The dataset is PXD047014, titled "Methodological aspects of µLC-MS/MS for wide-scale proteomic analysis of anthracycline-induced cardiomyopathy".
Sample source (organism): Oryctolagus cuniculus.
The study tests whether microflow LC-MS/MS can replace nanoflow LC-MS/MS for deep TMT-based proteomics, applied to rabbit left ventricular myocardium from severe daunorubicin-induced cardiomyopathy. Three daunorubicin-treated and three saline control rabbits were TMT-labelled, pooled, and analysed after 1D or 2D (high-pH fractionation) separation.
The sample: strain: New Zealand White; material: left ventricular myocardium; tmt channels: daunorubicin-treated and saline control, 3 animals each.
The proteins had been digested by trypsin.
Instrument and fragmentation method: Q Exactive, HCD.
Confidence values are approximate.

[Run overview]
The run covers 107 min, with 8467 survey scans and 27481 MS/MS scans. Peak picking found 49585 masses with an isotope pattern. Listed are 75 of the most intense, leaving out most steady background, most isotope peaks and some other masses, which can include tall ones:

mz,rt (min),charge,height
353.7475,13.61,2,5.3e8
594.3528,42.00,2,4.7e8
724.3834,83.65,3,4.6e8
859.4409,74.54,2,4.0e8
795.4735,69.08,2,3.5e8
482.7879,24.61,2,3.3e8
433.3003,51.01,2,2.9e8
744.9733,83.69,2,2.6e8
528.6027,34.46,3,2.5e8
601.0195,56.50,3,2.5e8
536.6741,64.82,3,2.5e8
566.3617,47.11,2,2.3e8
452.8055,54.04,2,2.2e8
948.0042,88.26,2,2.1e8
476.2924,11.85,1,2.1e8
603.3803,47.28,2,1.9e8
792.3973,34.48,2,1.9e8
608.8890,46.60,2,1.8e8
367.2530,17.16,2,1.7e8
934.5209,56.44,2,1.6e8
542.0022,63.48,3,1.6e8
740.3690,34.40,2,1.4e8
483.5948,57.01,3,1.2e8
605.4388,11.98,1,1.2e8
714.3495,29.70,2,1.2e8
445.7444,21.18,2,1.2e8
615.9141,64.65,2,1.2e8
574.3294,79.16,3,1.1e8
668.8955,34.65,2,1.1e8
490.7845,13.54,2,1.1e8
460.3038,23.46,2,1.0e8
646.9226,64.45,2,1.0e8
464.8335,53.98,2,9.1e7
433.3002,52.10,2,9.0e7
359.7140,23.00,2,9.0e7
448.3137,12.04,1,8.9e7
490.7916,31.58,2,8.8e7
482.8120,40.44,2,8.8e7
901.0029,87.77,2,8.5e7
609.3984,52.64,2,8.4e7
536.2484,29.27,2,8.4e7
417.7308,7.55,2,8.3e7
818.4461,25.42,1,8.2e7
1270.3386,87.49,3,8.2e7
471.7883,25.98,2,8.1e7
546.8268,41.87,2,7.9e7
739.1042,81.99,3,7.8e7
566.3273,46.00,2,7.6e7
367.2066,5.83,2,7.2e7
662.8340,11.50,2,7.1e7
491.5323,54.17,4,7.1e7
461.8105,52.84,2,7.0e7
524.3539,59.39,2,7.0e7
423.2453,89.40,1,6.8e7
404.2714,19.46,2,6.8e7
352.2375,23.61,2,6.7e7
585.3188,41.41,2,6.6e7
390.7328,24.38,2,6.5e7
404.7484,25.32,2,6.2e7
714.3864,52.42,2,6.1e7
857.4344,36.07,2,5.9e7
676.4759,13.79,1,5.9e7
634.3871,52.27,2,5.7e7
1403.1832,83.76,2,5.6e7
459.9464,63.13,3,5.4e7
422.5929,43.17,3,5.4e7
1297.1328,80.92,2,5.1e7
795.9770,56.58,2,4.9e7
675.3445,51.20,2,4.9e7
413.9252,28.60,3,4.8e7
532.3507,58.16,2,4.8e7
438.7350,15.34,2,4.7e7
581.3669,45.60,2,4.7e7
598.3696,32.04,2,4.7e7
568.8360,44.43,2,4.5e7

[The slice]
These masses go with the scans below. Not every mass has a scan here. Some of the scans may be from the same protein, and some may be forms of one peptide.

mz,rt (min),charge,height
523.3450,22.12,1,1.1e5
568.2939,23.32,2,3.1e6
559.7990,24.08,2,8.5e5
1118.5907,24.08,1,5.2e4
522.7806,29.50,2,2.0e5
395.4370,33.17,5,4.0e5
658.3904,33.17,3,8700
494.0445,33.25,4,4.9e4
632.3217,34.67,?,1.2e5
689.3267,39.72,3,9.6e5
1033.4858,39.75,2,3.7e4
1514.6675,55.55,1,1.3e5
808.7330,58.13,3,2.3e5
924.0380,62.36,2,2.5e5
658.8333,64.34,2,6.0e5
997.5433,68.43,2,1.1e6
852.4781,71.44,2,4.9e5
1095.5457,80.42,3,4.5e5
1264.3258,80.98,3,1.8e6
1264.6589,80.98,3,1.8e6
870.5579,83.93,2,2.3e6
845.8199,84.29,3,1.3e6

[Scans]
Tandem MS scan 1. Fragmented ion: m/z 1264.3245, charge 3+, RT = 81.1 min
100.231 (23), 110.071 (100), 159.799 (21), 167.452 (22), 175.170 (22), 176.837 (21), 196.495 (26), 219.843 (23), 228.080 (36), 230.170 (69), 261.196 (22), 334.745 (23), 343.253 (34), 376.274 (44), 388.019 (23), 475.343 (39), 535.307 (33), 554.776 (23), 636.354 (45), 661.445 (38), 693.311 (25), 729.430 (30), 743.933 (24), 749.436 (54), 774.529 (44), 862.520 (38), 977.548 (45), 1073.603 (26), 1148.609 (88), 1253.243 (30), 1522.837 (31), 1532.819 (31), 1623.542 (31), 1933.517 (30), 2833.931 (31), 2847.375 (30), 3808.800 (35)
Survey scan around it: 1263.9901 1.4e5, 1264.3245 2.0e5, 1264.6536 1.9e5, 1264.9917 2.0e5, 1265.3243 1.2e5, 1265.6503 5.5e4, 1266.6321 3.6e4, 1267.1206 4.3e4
Possible peptides: {"[TMT6plex]-AAYTIIN[Deamidated]GNPGQSFEIHTNPQTNEGMLSVVK[TMT6plex] as its M+1 isotope": "probable"}
From: Cadherin-13 (CDH13, G1TL92)
Labelled peaks:
100.231 23 ?
110.071 100 imm. H
159.799 21 ?
167.452 22 ?
175.170 22 ?
176.837 21 ?
196.495 26 ?
219.843 23 ?
228.080 36 ?
230.170 69 whole tag
261.196 22 ?
334.745 23 ?
343.253 34 ?
376.274 44 y1
388.019 23 ?
475.343 39 y2
535.307 33 b3
554.776 23 ?
636.354 45 b4
661.445 38 y4
693.311 25 ?
729.430 30 ?
743.933 24 ?
749.436 54 b5
774.529 44 y5
862.520 38 b6
977.548 45 b7
1073.603 26 ?
1148.609 88 b9
1253.243 30 ?
1522.837 31 ?
1532.819 31 ?
1623.542 31 ?
1933.517 30 ?
2833.931 31 ?
2847.375 30 ?
3808.800 35 ?

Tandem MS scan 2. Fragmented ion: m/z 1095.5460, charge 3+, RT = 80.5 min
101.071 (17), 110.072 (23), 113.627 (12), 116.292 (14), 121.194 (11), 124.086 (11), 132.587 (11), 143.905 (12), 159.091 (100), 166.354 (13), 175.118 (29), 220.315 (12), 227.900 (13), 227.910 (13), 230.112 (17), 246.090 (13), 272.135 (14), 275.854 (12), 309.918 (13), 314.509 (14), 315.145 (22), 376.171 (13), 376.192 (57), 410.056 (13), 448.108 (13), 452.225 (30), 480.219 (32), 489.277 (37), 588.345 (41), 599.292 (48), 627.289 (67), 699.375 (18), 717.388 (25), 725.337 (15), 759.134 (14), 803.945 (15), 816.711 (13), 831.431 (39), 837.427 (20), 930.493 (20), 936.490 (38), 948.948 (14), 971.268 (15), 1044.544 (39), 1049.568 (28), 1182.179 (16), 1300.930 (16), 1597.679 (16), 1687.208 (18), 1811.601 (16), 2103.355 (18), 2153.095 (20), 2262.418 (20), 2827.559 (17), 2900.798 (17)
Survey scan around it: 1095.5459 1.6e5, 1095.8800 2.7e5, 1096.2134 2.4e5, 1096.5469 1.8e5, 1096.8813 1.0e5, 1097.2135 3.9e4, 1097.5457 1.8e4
Possible peptides: {"LNDHFPLVIWQTGSGTQTNMNVNEVISNR": "probable"}
From: Fumarate hydratase, mitochondrial (FH, G1TUE0)
Labelled peaks:
101.071 17 imm. Q
110.072 23 imm. H
113.627 12 ?
116.292 14 ?
121.194 11 ?
124.086 11 ?
132.587 11 ?
143.905 12 ?
159.091 100 imm. W
166.354 13 ?
175.118 29 y1
220.315 12 ?
227.900 13 ?
227.910 13 ?
230.112 17 QT internal
246.090 13 NM internal
272.135 14 y2-NH3
275.854 12 ?
309.918 13 ?
314.509 14 ?
315.145 22 WQ internal
376.171 13 ?
376.192 57 y3
410.056 13 ?
448.108 13 ?
452.225 30 a4
480.219 32 b4
489.277 37 y4
588.345 41 y5
599.292 48 a5
627.289 67 b5
699.375 18 y6-H2O
717.388 25 y6
725.337 15 ?
759.134 14 ?
803.945 15 ?
816.711 13 ?
831.431 39 y7
837.427 20 b7
930.493 20 y8
936.490 38 b8
948.948 14 ?
971.268 15 ?
1044.544 39 y9
1049.568 28 b9
1182.179 16 ?
1300.930 16 ?
1597.679 16 ?
1687.208 18 ?
1811.601 16 ?
2103.355 18 ?
2153.095 20 ?
2262.418 20 ?
2827.559 17 ?
2900.798 17 ?

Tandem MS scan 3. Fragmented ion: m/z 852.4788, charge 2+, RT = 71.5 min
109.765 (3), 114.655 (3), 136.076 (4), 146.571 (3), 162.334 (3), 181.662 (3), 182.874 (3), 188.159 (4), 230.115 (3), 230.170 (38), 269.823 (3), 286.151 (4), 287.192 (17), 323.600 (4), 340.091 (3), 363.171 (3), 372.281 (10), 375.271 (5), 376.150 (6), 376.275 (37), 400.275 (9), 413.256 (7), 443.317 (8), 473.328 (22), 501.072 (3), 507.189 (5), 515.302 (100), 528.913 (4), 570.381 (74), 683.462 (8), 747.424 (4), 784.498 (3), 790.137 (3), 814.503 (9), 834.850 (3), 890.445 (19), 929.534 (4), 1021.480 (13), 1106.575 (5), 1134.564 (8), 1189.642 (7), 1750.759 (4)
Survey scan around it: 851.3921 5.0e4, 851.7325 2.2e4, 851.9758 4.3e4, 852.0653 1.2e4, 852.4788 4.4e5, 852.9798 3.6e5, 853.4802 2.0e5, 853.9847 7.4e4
Possible peptides: {"[TMT6plex]-GLDPYN[Deamidated]MLPPK[TMT6plex]": "confident"}
From: Cytochrome c oxidase subunit 5B, mitochondrial (COX5B, G1TCZ0)
Labelled peaks:
109.765 3 ?
114.655 3 ?
136.076 4 imm. Y
146.571 3 ?
162.334 3 ?
181.662 3 ?
182.874 3 ?
188.159 4 ?
230.115 3 ?
230.170 38 whole tag
269.823 3 ?
286.151 4 ?
287.192 17 b1
323.600 4 ?
340.091 3 ?
363.171 3 ?
372.281 10 a2
375.271 5 ?
376.150 6 DPY internal
376.275 37 y1
400.275 9 b2
413.256 7 ?
443.317 8 ?
473.328 22 y2
501.072 3 ?
507.189 5 PYN[Deamidated]M internal
515.302 100 b3
528.913 4 ?
570.381 74 y3
683.462 8 y4
747.424 4 ?
784.498 3 ?
790.137 3 ?
814.503 9 y5
834.850 3 ?
890.445 19 b6
929.534 4 y6
1021.480 13 b7
1106.575 5 a8
1134.564 8 b8
1189.642 7 y8
1750.759 4 ?

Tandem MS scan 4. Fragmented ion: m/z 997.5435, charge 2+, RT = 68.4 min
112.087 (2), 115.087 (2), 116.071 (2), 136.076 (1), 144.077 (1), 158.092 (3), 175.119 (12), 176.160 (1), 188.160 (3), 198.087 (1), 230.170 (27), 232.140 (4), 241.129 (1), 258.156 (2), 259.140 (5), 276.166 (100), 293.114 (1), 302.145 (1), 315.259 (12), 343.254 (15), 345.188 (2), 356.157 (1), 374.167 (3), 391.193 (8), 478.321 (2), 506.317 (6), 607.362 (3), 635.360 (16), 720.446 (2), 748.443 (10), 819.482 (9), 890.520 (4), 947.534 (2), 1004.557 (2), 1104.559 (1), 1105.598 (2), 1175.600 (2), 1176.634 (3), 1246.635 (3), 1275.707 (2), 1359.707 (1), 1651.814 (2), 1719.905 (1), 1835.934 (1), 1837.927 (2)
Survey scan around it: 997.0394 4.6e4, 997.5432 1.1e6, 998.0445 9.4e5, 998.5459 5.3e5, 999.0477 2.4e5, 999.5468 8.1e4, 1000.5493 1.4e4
Possible peptides: {"[TMT6plex]-IYELAAGGTAVGTGLN[Deamidated]TR": "confident"}
From: Fumarate hydratase, mitochondrial (FH, G1TUE0)
Labelled peaks:
112.087 2 imm. R-NH3
115.087 2 ?
116.071 2 ?
136.076 1 imm. Y
144.077 1 ?
158.092 3 y1-NH3
175.119 12 y1
176.160 1 ?
188.160 3 ?
198.087 1 ?
230.170 27 whole tag
232.140 4 ?
241.129 1 ?
258.156 2 y2-H2O
259.140 5 y2-NH3
276.166 100 y2
293.114 1 YE internal
302.145 1 ?
315.259 12 a1
343.254 15 b1
345.188 2 ?
356.157 1 ?
374.167 3 y3-NH3
391.193 8 y3
478.321 2 a2
506.317 6 b2
607.362 3 a3
635.360 16 b3
720.446 2 a4
748.443 10 b4
819.482 9 b5
890.520 4 b6
947.534 2 b7
1004.557 2 b8
1104.559 1 y12
1105.598 2 b9
1175.600 2 y13
1176.634 3 b10
1246.635 3 y14
1275.707 2 b11
1359.707 1 y15
1651.814 2 y17
1719.905 1 ?
1835.934 1 ?
1837.927 2 ?

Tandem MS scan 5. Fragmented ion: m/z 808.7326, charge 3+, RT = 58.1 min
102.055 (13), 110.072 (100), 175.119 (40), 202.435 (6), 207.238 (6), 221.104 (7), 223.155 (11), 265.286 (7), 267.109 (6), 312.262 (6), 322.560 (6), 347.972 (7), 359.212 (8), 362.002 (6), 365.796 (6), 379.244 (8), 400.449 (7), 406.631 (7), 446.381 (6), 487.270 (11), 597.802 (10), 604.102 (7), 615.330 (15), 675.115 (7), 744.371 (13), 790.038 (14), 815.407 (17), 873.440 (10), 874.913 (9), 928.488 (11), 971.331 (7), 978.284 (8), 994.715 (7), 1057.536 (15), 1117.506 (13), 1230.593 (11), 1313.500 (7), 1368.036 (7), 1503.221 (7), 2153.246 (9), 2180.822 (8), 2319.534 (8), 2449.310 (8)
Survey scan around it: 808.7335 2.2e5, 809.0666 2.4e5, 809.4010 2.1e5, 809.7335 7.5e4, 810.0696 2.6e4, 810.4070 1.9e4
Possible peptides: {"[TMT6plex]-EQQEAIEHIDEVQNEIDR": "confident"}
From: Protein SET (A0A5F9CDW9)
Labelled peaks:
102.055 13 imm. E
110.072 100 imm. H
175.119 40 y1
202.435 6 ?
207.238 6 ?
221.104 7 ?
223.155 11 ?
265.286 7 ?
267.109 6 EH internal
312.262 6 ?
322.560 6 ?
347.972 7 ?
359.212 8 b1
362.002 6 ?
365.796 6 ?
379.244 8 ?
400.449 7 ?
406.631 7 ?
446.381 6 ?
487.270 11 b2
597.802 10 b8^2
604.102 7 ?
615.330 15 b3
675.115 7 ?
744.371 13 b4
790.038 14 ?
815.407 17 b5
873.440 10 y7
874.913 9 ?
928.488 11 b6
971.331 7 ?
978.284 8 ?
994.715 7 ?
1057.536 15 b7
1117.506 13 y9
1230.593 11 y10
1313.500 7 ?
1368.036 7 ?
1503.221 7 ?
2153.246 9 ?
2180.822 8 ?
2319.534 8 ?
2449.310 8 ?

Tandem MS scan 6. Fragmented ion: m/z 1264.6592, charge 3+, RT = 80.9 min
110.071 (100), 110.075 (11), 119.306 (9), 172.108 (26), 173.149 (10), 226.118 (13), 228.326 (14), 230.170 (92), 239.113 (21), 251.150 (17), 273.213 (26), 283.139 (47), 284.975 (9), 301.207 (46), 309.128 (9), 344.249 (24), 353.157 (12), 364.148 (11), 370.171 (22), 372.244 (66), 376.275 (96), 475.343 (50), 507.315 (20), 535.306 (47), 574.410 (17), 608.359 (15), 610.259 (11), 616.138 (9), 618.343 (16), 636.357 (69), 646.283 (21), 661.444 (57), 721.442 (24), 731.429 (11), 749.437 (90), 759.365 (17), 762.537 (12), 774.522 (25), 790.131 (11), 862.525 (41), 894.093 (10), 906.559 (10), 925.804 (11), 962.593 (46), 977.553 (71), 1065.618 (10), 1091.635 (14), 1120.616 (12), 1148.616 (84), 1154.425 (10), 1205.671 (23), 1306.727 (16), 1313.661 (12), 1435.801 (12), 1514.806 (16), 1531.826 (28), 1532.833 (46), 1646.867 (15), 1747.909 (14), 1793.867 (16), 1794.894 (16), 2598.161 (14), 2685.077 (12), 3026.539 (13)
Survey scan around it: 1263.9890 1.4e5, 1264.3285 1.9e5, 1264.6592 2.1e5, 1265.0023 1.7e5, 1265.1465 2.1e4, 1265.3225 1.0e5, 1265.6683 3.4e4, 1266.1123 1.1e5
Possible peptides: {"[TMT6plex]-AAYTIIN[Deamidated]GNPGQSFEIHTNPQTNEGMLSVVK[TMT6plex] as its M+2 isotope": "probable"}
From: Cadherin-13 (CDH13, G1TL92)
Labelled peaks:
110.071 100 imm. H
110.075 11 ?
119.306 9 ?
172.108 26 ?
173.149 10 ?
226.118 13 PQ internal
228.326 14 ?
230.170 92 whole tag
239.113 21 HT internal
251.150 17 IH internal
273.213 26 a1
283.139 47 PGQ internal
284.975 9 ?
301.207 46 b1
309.128 9 ?
344.249 24 a2
353.157 12 HTN internal
364.148 11 SFE internal
370.171 22 PGQS internal
372.244 66 b2
376.275 96 y1
475.343 50 y2
507.315 20 a3
535.306 47 b3
574.410 17 y3
608.359 15 a4
610.259 11 ?
616.138 9 ?
618.343 16 b4-H2O
636.357 69 b4
646.283 21 PGQSFE internal
661.444 57 y4
721.442 24 a5
731.429 11 b5-H2O
749.437 90 b5
759.365 17 ?
762.537 12 ?
774.522 25 y5
790.131 11 ?
862.525 41 b6
894.093 10 ?
906.559 10 ?
925.804 11 ?
962.593 46 y7
977.553 71 b7
1065.618 10 ?
1091.635 14 y8
1120.616 12 a9
1148.616 84 b9
1154.425 10 ?
1205.671 23 y9
1306.727 16 y10
1313.661 12 ?
1435.801 12 ?
1514.806 16 y12-NH3
1531.826 28 y12
1532.833 46 y12 M+1
1646.867 15 ?
1747.909 14 ?
1793.867 16 b15
1794.894 16 ?
2598.161 14 ?
2685.077 12 ?
3026.539 13 ?

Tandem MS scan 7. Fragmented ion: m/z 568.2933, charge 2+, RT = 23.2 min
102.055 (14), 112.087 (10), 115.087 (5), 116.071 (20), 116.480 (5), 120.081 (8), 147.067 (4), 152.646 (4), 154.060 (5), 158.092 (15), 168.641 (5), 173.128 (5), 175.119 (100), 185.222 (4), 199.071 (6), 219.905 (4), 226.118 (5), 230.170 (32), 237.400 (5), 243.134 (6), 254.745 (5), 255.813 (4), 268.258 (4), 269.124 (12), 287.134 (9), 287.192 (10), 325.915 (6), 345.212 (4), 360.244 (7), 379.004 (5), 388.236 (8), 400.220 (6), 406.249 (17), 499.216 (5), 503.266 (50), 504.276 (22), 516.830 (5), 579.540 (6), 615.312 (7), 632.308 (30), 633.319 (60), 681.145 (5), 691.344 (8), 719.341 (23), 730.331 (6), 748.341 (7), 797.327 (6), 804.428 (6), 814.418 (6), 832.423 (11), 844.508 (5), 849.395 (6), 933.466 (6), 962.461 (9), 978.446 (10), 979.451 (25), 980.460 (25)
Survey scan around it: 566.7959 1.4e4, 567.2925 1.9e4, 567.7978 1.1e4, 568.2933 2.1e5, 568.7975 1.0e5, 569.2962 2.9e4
Possible peptides: {"[TMT6plex]-GTN[Deamidated]ESLER": "confident"}
From: Vimentin (VIM, G1SWS9)
Labelled peaks:
102.055 14 imm. E
112.087 10 imm. R-NH3
115.087 5 ?
116.071 20 ?
116.480 5 ?
120.081 8 ?
147.067 4 ?
152.646 4 ?
154.060 5 ?
158.092 15 y1-NH3
168.641 5 ?
173.128 5 ?
175.119 100 y1
185.222 4 ?
199.071 6 ?
219.905 4 ?
226.118 5 ?
230.170 32 whole tag
237.400 5 ?
243.134 6 LE internal
254.745 5 ?
255.813 4 ?
268.258 4 ?
269.124 12 ?
287.134 9 y2-NH3
287.192 10 b1
325.915 6 ?
345.212 4 ?
360.244 7 a2
379.004 5 ?
388.236 8 b2
400.220 6 y3-NH3
406.249 17 ?
499.216 5 ?
503.266 50 b3
504.276 22 y4
516.830 5 ?
579.540 6 ?
615.312 7 y5-H2O
632.308 30 b4
633.319 60 y5
681.145 5 ?
691.344 8 a5
719.341 23 b5
730.331 6 y6-H2O
748.341 7 y6
797.327 6 ?
804.428 6 a6
814.418 6 b6-H2O
832.423 11 b6
844.508 5 ?
849.395 6 y7
933.466 6 ?
962.461 9 ?
978.446 10 ?
979.451 25 ?
980.460 25 ?

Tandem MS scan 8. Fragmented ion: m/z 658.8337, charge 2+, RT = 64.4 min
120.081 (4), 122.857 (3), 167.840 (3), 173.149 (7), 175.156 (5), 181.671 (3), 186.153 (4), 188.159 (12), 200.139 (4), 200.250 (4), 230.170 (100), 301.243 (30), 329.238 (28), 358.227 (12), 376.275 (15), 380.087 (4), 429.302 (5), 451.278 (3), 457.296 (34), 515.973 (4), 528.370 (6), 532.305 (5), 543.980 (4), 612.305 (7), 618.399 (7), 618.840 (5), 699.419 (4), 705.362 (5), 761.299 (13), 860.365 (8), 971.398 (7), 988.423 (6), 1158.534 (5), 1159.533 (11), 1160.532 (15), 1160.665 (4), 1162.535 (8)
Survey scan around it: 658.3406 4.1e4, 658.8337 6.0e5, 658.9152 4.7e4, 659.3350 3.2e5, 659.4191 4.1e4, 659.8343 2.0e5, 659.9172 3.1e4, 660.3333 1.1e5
Possible peptides: {"[TMT6plex]-VQVC[Methylthio]SC[Methylthio]K[TMT6plex]": "confident"}
From: Cadherin-13 (CDH13, G1TL92)
Labelled peaks:
120.081 4 ?
122.857 3 ?
167.840 3 ?
173.149 7 ?
175.156 5 ?
181.671 3 ?
186.153 4 ?
188.159 12 ?
200.139 4 ?
200.250 4 ?
230.170 100 whole tag
301.243 30 a1
329.238 28 b1
358.227 12 ?
376.275 15 y1
380.087 4 ?
429.302 5 a2
451.278 3 ?
457.296 34 b2
515.973 4 ?
528.370 6 a3
532.305 5 ?
543.980 4 ?
612.305 7 y3
618.399 7 ?
618.840 5 ?
699.419 4 ?
705.362 5 b4
761.299 13 y4
860.365 8 y5
971.398 7 y6-NH3
988.423 6 y6
1158.534 5 ?
1159.533 11 ?
1160.532 15 ?
1160.665 4 ?
1162.535 8 ?

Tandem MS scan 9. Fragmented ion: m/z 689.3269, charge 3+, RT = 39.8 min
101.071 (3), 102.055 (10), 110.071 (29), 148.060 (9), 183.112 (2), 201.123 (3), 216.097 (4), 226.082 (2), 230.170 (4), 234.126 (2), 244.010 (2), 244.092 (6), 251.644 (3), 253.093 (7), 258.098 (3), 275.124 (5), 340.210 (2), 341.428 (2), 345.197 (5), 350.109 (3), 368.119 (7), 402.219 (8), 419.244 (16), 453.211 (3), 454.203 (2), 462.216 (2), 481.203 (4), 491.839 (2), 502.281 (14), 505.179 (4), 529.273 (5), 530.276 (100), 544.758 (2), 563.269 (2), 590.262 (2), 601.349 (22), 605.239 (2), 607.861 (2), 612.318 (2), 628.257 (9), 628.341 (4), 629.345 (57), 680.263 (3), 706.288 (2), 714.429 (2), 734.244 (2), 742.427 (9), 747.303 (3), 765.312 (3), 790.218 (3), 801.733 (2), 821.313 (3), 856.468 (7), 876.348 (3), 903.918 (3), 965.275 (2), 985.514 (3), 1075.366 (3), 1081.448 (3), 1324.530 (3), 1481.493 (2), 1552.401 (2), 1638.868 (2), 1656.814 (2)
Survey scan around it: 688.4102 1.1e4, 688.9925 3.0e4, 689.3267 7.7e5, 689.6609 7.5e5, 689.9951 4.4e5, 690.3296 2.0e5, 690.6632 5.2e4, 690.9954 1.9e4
Possible peptides: {"[TMT6plex]-DGQVINETSQHHDDLE": "confident"}
From: Vimentin (VIM, G1SWS9)
Labelled peaks:
101.071 3 imm. Q
102.055 10 imm. E
110.071 29 imm. H
148.060 9 y1
183.112 2 ?
201.123 3 ?
216.097 4 SQ internal
226.082 2 NE-H2O internal
230.170 4 whole tag
234.126 2 ?
244.010 2 ?
244.092 6 NE internal
251.644 3 ?
253.093 7 HD internal
258.098 3 ?
275.124 5 HH internal
340.210 2 ?
341.428 2 ?
345.197 5 b1
350.109 3 ?
368.119 7 HDD internal
402.219 8 b2
419.244 16 ?
453.211 3 ?
454.203 2 TSQH internal
462.216 2 ?
481.203 4 HDDL internal
491.839 2 ?
502.281 14 a3
505.179 4 HHDD internal
529.273 5 ?
530.276 100 b3
544.758 2 ?
563.269 2 ?
590.262 2 ?
601.349 22 a4
605.239 2 ?
607.861 2 ?
612.318 2 b4-NH3
628.257 9 y5
628.341 4 ?
629.345 57 b4
680.263 3 ?
706.288 2 ?
714.429 2 a5
734.244 2 ?
742.427 9 b5
747.303 3 y6-H2O
765.312 3 y6
790.218 3 ?
801.733 2 ?
821.313 3 ?
856.468 7 b6
876.348 3 y7-NH3
903.918 3 ?
965.275 2 ?
985.514 3 b7
1075.366 3 ?
1081.448 3 y9
1324.530 3 y11
1481.493 2 ?
1552.401 2 ?
1638.868 2 ?
1656.814 2 ?

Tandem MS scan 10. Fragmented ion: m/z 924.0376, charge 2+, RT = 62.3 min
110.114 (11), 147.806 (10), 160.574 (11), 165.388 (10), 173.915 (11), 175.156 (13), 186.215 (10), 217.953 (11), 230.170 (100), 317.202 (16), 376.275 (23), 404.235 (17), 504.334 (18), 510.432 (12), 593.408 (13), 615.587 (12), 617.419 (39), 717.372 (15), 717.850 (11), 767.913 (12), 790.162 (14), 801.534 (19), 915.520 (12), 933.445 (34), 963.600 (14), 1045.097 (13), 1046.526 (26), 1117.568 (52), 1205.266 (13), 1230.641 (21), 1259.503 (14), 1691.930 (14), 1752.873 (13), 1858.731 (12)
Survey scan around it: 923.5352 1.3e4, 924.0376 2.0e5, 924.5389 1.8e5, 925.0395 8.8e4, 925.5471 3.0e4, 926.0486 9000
Possible peptides: {"[TMT6plex]-SSQGQSELALLQK[TMT6plex]": "confident"}
From: eIF5-mimic protein 1 (BZW2, A0A5F9DAT6)
Labelled peaks:
110.114 11 ?
147.806 10 ?
160.574 11 ?
165.388 10 ?
173.915 11 ?
175.156 13 ?
186.215 10 ?
217.953 11 ?
230.170 100 whole tag
317.202 16 b1
376.275 23 y1
404.235 17 b2
504.334 18 y2
510.432 12 ?
593.408 13 ?
615.587 12 ?
617.419 39 y3
717.372 15 b5
717.850 11 ?
767.913 12 ?
790.162 14 ?
801.534 19 y5
915.520 12 precursor-NH3^2
933.445 34 b7
963.600 14 ?
1045.097 13 ?
1046.526 26 b8
1117.568 52 b9
1205.266 13 ?
1230.641 21 b10
1259.503 14 ?
1691.930 14 ?
1752.873 13 ?
1858.731 12 ?

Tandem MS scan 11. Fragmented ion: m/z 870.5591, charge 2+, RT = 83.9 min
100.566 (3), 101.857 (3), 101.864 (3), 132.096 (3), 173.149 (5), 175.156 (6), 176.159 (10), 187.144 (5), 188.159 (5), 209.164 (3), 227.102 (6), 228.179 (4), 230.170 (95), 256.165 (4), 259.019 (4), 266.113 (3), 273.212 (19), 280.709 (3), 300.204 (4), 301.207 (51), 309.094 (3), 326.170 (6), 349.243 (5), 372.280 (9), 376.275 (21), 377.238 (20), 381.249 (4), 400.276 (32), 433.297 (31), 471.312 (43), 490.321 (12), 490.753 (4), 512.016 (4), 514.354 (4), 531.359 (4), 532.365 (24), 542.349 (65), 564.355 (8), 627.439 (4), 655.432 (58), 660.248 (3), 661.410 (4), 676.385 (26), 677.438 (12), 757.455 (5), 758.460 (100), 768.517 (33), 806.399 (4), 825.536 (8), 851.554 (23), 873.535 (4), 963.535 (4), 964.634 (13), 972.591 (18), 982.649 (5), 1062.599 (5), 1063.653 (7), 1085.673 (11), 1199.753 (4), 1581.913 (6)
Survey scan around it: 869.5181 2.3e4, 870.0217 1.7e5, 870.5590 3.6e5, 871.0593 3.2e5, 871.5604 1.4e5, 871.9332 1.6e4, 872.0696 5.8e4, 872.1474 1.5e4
Possible peptides: {"[TMT6plex]-AVAALLTIPEVGK[TMT6plex]": "confident"}
From: Cullin associated and neddylation dissociated 2 (putative) (CAND2, A0A5F9DT47)
Labelled peaks:
100.566 3 ?
101.857 3 ?
101.864 3 ?
132.096 3 ?
173.149 5 ?
175.156 6 ?
176.159 10 ?
187.144 5 ?
188.159 5 ?
209.164 3 ?
227.102 6 PE internal
228.179 4 ?
230.170 95 whole tag
256.165 4 AAL internal
259.019 4 ?
266.113 3 ?
273.212 19 a1
280.709 3 ?
300.204 4 ?
301.207 51 b1
309.094 3 ?
326.170 6 PEV internal
349.243 5 ?
372.280 9 a2
376.275 21 y1
377.238 20 ?
381.249 4 ?
400.276 32 b2
433.297 31 y2
471.312 43 b3
490.321 12 ?
490.753 4 ?
512.016 4 ?
514.354 4 y3-H2O
531.359 4 ?
532.365 24 y3
542.349 65 b4
564.355 8 ?
627.439 4 a5
655.432 58 b5
660.248 3 ?
661.410 4 y4
676.385 26 ?
677.438 12 ?
757.455 5 ?
758.460 100 y5
768.517 33 b6
806.399 4 ?
825.536 8 ?
851.554 23 b7-H2O
873.535 4 ?
963.535 4 ?
964.634 13 b8-H2O
972.591 18 y7
982.649 5 b8
1062.599 5 ?
1063.653 7 ?
1085.673 11 y8
1199.753 4 ?
1581.913 6 ?

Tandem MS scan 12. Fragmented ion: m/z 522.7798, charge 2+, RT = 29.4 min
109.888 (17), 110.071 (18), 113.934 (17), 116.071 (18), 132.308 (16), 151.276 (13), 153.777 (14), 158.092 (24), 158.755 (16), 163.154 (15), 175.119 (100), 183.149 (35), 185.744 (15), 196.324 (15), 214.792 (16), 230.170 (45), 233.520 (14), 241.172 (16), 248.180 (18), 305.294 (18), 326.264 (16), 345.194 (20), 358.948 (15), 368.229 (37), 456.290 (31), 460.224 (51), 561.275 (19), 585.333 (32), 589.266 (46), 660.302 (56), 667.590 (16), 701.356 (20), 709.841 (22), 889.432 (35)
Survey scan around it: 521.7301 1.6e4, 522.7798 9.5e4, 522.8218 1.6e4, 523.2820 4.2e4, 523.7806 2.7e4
Possible peptides: {"[TMT6plex]-DDEAPLR": "probable"}
From: Insulin-like growth factor-binding protein 6 (IGFBP6, G1SFD7)
Labelled peaks:
109.888 17 ?
110.071 18 ?
113.934 17 ?
116.071 18 ?
132.308 16 ?
151.276 13 ?
153.777 14 ?
158.092 24 y1-NH3
158.755 16 ?
163.154 15 ?
175.119 100 y1
183.149 35 ?
185.744 15 ?
196.324 15 ?
214.792 16 ?
230.170 45 whole tag
233.520 14 ?
241.172 16 ?
248.180 18 ?
305.294 18 ?
326.264 16 ?
345.194 20 b1
358.948 15 ?
368.229 37 y3-NH3
456.290 31 y4
460.224 51 b2
561.275 19 a3
585.333 32 y5
589.266 46 b3
660.302 56 b4
667.590 16 ?
701.356 20 ?
709.841 22 ?
889.432 35 ?

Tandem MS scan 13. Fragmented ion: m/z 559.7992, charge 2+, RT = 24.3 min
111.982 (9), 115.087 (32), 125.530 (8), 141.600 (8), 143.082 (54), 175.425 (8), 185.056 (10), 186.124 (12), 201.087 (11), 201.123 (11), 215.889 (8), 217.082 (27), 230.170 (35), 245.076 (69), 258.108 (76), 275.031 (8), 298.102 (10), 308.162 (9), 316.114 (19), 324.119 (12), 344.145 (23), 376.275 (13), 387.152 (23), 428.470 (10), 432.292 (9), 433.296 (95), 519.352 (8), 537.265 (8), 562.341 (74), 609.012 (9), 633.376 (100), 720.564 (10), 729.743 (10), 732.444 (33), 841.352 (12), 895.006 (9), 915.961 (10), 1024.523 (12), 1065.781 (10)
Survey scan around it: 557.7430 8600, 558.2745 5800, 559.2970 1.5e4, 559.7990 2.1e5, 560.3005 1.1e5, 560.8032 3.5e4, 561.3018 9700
Possible peptides: {"AADEVAEGK[TMT6plex]": "confident"}
From: Fumarate hydratase, mitochondrial (FH, G1TUE0)
Labelled peaks:
111.982 9 ?
115.087 32 a2
125.530 8 ?
141.600 8 ?
143.082 54 b2
175.425 8 ?
185.056 10 ?
186.124 12 ?
201.087 11 AE internal
201.123 11 ?
215.889 8 ?
217.082 27 DE-CO internal
230.170 35 whole tag
245.076 69 DE internal
258.108 76 b3
275.031 8 ?
298.102 10 ADE-H2O internal
308.162 9 ?
316.114 19 ADE internal
324.119 12 ?
344.145 23 DEV internal
376.275 13 y1
387.152 23 b4
428.470 10 ?
432.292 9 ?
433.296 95 y2
519.352 8 ?
537.265 8 ?
562.341 74 y3
609.012 9 ?
633.376 100 y4
720.564 10 ?
729.743 10 ?
732.444 33 y5
841.352 12 ?
895.006 9 ?
915.961 10 ?
1024.523 12 ?
1065.781 10 ?

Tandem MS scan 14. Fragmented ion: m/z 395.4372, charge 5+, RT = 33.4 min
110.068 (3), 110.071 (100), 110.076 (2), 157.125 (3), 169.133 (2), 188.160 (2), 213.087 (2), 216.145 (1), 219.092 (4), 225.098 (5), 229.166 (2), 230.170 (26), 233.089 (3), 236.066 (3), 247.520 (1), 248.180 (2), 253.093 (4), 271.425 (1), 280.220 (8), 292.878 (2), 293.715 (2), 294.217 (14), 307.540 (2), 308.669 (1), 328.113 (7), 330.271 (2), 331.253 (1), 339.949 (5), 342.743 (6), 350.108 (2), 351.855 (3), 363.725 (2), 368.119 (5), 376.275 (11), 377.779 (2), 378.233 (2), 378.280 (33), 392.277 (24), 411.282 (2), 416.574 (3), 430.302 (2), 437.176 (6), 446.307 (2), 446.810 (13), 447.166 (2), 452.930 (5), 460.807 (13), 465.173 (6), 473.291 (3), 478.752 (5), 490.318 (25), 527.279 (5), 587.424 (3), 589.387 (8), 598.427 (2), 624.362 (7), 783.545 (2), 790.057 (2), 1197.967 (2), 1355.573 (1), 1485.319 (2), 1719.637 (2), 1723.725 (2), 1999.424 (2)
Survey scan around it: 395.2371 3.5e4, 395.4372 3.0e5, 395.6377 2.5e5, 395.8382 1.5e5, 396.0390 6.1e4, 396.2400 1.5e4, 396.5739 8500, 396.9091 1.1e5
Possible peptides: {"[TMT6plex]-K[TMT6plex]PVHPN[Deamidated]DHVNK[TMT6plex]": "probable"}
From: Fumarate hydratase, mitochondrial (FH, G1TUE0)
Labelled peaks:
110.068 3 ?
110.071 100 imm. H
110.076 2 ?
157.125 3 ?
169.133 2 ?
188.160 2 ?
213.087 2 PN[Deamidated] internal
216.145 1 ?
219.092 4 ?
225.098 5 DH-CO internal
229.166 2 ?
230.170 26 whole tag
233.089 3 ?
236.066 3 ?
247.520 1 ?
248.180 2 ?
253.093 4 DH internal
271.425 1 ?
280.220 8 ?
292.878 2 ?
293.715 2 ?
294.217 14 b1^2
307.540 2 b4^3
308.669 1 ?
328.113 7 PN[Deamidated]D internal
330.271 2 ?
331.253 1 ?
339.949 5 ?
342.743 6 b2^2
350.108 2 ?
351.855 3 y7^3
363.725 2 y4^2
368.119 5 N[Deamidated]DH internal
376.275 11 y1
377.779 2 ?
378.233 2 b6^3
378.280 33 ?
392.277 24 b3^2
411.282 2 ?
416.574 3 b7^3
430.302 2 ?
437.176 6 ?
446.307 2 ?
446.810 13 ?
447.166 2 ?
452.930 5 ?
460.807 13 b4^2
465.173 6 HPN[Deamidated]D internal
473.291 3 y2-NH3
478.752 5 y6^2
490.318 25 y2
527.279 5 y7^2
587.424 3 b1
589.387 8 y3
598.427 2 ?
624.362 7 b7^2
783.545 2 b3
790.057 2 ?
1197.967 2 ?
1355.573 1 ?
1485.319 2 ?
1719.637 2 ?
1723.725 2 ?
1999.424 2 ?

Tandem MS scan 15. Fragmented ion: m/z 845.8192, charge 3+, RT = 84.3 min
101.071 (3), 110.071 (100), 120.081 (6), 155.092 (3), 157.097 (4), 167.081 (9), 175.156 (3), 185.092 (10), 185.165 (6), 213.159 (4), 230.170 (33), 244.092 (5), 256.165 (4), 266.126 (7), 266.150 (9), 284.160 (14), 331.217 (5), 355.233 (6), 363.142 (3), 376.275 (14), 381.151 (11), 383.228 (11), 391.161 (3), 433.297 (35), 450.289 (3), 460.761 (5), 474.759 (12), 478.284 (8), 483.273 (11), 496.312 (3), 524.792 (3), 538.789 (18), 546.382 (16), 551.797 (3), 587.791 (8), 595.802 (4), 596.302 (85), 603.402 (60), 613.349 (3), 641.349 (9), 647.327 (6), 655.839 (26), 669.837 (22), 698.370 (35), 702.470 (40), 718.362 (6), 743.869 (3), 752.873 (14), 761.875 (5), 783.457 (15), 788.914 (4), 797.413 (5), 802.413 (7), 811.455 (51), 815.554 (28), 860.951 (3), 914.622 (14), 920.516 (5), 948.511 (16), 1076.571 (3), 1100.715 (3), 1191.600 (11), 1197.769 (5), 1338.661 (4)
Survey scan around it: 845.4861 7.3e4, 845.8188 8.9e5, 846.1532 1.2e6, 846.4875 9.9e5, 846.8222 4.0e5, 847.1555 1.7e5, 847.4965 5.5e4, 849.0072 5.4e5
Possible peptides: {"[TMT6plex]-TFYGLHQDFPSVVIVGLGK[TMT6plex]": "confident"}
From: Cytosol aminopeptidase (LAP3, G1SFP0)
Labelled peaks:
101.071 3 imm. Q
110.071 100 imm. H
120.081 6 imm. F
155.092 3 ?
157.097 4 VG internal
167.081 9 PS-H2O internal
175.156 3 ?
185.092 10 PS internal
185.165 6 VI-CO internal
213.159 4 VI internal
230.170 33 whole tag
244.092 5 QD internal
256.165 4 ?
266.126 7 HQ internal
266.150 9 PSV-H2O internal
284.160 14 PSV internal
331.217 5 b1
355.233 6 ?
363.142 3 ?
376.275 14 y1
381.151 11 HQD internal
383.228 11 PSVV internal
391.161 3 QDF internal
433.297 35 y2
450.289 3 a2
460.761 5 ?
474.759 12 b6^2
478.284 8 b2
483.273 11 ?
496.312 3 PSVVI internal
524.792 3 ?
538.789 18 b7^2
546.382 16 y3
551.797 3 ?
587.791 8 b8-NH3^2
595.802 4 ?
596.302 85 b8^2
603.402 60 y4
613.349 3 a3
641.349 9 b3
647.327 6 ?
655.839 26 ?
669.837 22 b9^2
698.370 35 b4
702.470 40 y5
718.362 6 b10^2
743.869 3 ?
752.873 14 b11-H2O^2
761.875 5 b11^2
783.457 15 a5
788.914 4 ?
797.413 5 ?
802.413 7 b12-H2O^2
811.455 51 b5
815.554 28 y6
860.951 3 b13^2
914.622 14 y7
920.516 5 a6
948.511 16 b6
1076.571 3 b7
1100.715 3 y9
1191.600 11 b8
1197.769 5 y10
1338.661 4 b9

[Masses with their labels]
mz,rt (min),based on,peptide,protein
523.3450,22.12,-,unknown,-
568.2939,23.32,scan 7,[TMT6plex]-GTN[Deamidated]ESLER,VIM
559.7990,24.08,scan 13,AADEVAEGK[TMT6plex],"Fumarate hydratase, mitochondrial (G1TUE0)"
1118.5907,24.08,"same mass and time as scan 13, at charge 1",AADEVAEGK[TMT6plex],"Fumarate hydratase, mitochondrial (G1TUE0)"
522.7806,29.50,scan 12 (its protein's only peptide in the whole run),[TMT6plex]-DDEAPLR,IGFBP6 (rests on one peptide)
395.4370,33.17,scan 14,[TMT6plex]-K[TMT6plex]PVHPN[Deamidated]DHVNK[TMT6plex],"Fumarate hydratase, mitochondrial (G1TUE0)"
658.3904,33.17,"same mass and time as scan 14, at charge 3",[TMT6plex]-K[TMT6plex]PVHPN[Deamidated]DHVNK[TMT6plex],"Fumarate hydratase, mitochondrial (G1TUE0)"
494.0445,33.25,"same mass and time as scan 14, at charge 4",[TMT6plex]-K[TMT6plex]PVHPN[Deamidated]DHVNK[TMT6plex],"Fumarate hydratase, mitochondrial (G1TUE0)"
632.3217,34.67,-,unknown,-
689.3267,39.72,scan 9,[TMT6plex]-DGQVINETSQHHDDLE,VIM
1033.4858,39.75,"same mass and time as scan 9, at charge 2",[TMT6plex]-DGQVINETSQHHDDLE,VIM
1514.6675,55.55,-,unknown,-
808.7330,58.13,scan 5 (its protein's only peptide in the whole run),[TMT6plex]-EQQEAIEHIDEVQNEIDR,Protein SET (A0A5F9CDW9) (rests on one peptide)
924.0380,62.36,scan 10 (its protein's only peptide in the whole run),[TMT6plex]-SSQGQSELALLQK[TMT6plex],BZW2 (rests on one peptide)
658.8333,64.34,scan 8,[TMT6plex]-VQVC[Methylthio]SC[Methylthio]K[TMT6plex],CDH13
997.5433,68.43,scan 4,[TMT6plex]-IYELAAGGTAVGTGLN[Deamidated]TR,"Fumarate hydratase, mitochondrial (G1TUE0)"
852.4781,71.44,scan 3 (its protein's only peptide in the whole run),[TMT6plex]-GLDPYN[Deamidated]MLPPK[TMT6plex],COX5B (rests on one peptide)
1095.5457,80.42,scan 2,LNDHFPLVIWQTGSGTQTNMNVNEVISNR,"Fumarate hydratase, mitochondrial (G1TUE0)"
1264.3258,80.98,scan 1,[TMT6plex]-AAYTIIN[Deamidated]GNPGQSFEIHTNPQTNEGMLSVVK[TMT6plex] as its M+1 isotope,CDH13
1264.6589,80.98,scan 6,[TMT6plex]-AAYTIIN[Deamidated]GNPGQSFEIHTNPQTNEGMLSVVK[TMT6plex] as its M+2 isotope,CDH13
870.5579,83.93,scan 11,[TMT6plex]-AVAALLTIPEVGK[TMT6plex],CAND2
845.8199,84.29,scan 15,[TMT6plex]-TFYGLHQDFPSVVIVGLGK[TMT6plex],LAP3

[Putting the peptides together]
- Scans 1, 6 and 8: 2 peptides of Cadherin-13 (CDH13, G1TL92). These scans cover residues 398-428 and 610-616 of its 646 residues.
- Scans 2, 4, 13 and 14: 4 peptides of Fumarate hydratase, mitochondrial (FH, G1TUE0). These scans cover residues 121-158, 171-181 and 267-284 of its 508 residues.
- Scans 7 and 9: 2 peptides of Vimentin (VIM, G1SWS9). These scans cover residues 335-342 and 451-466 of its 466 residues.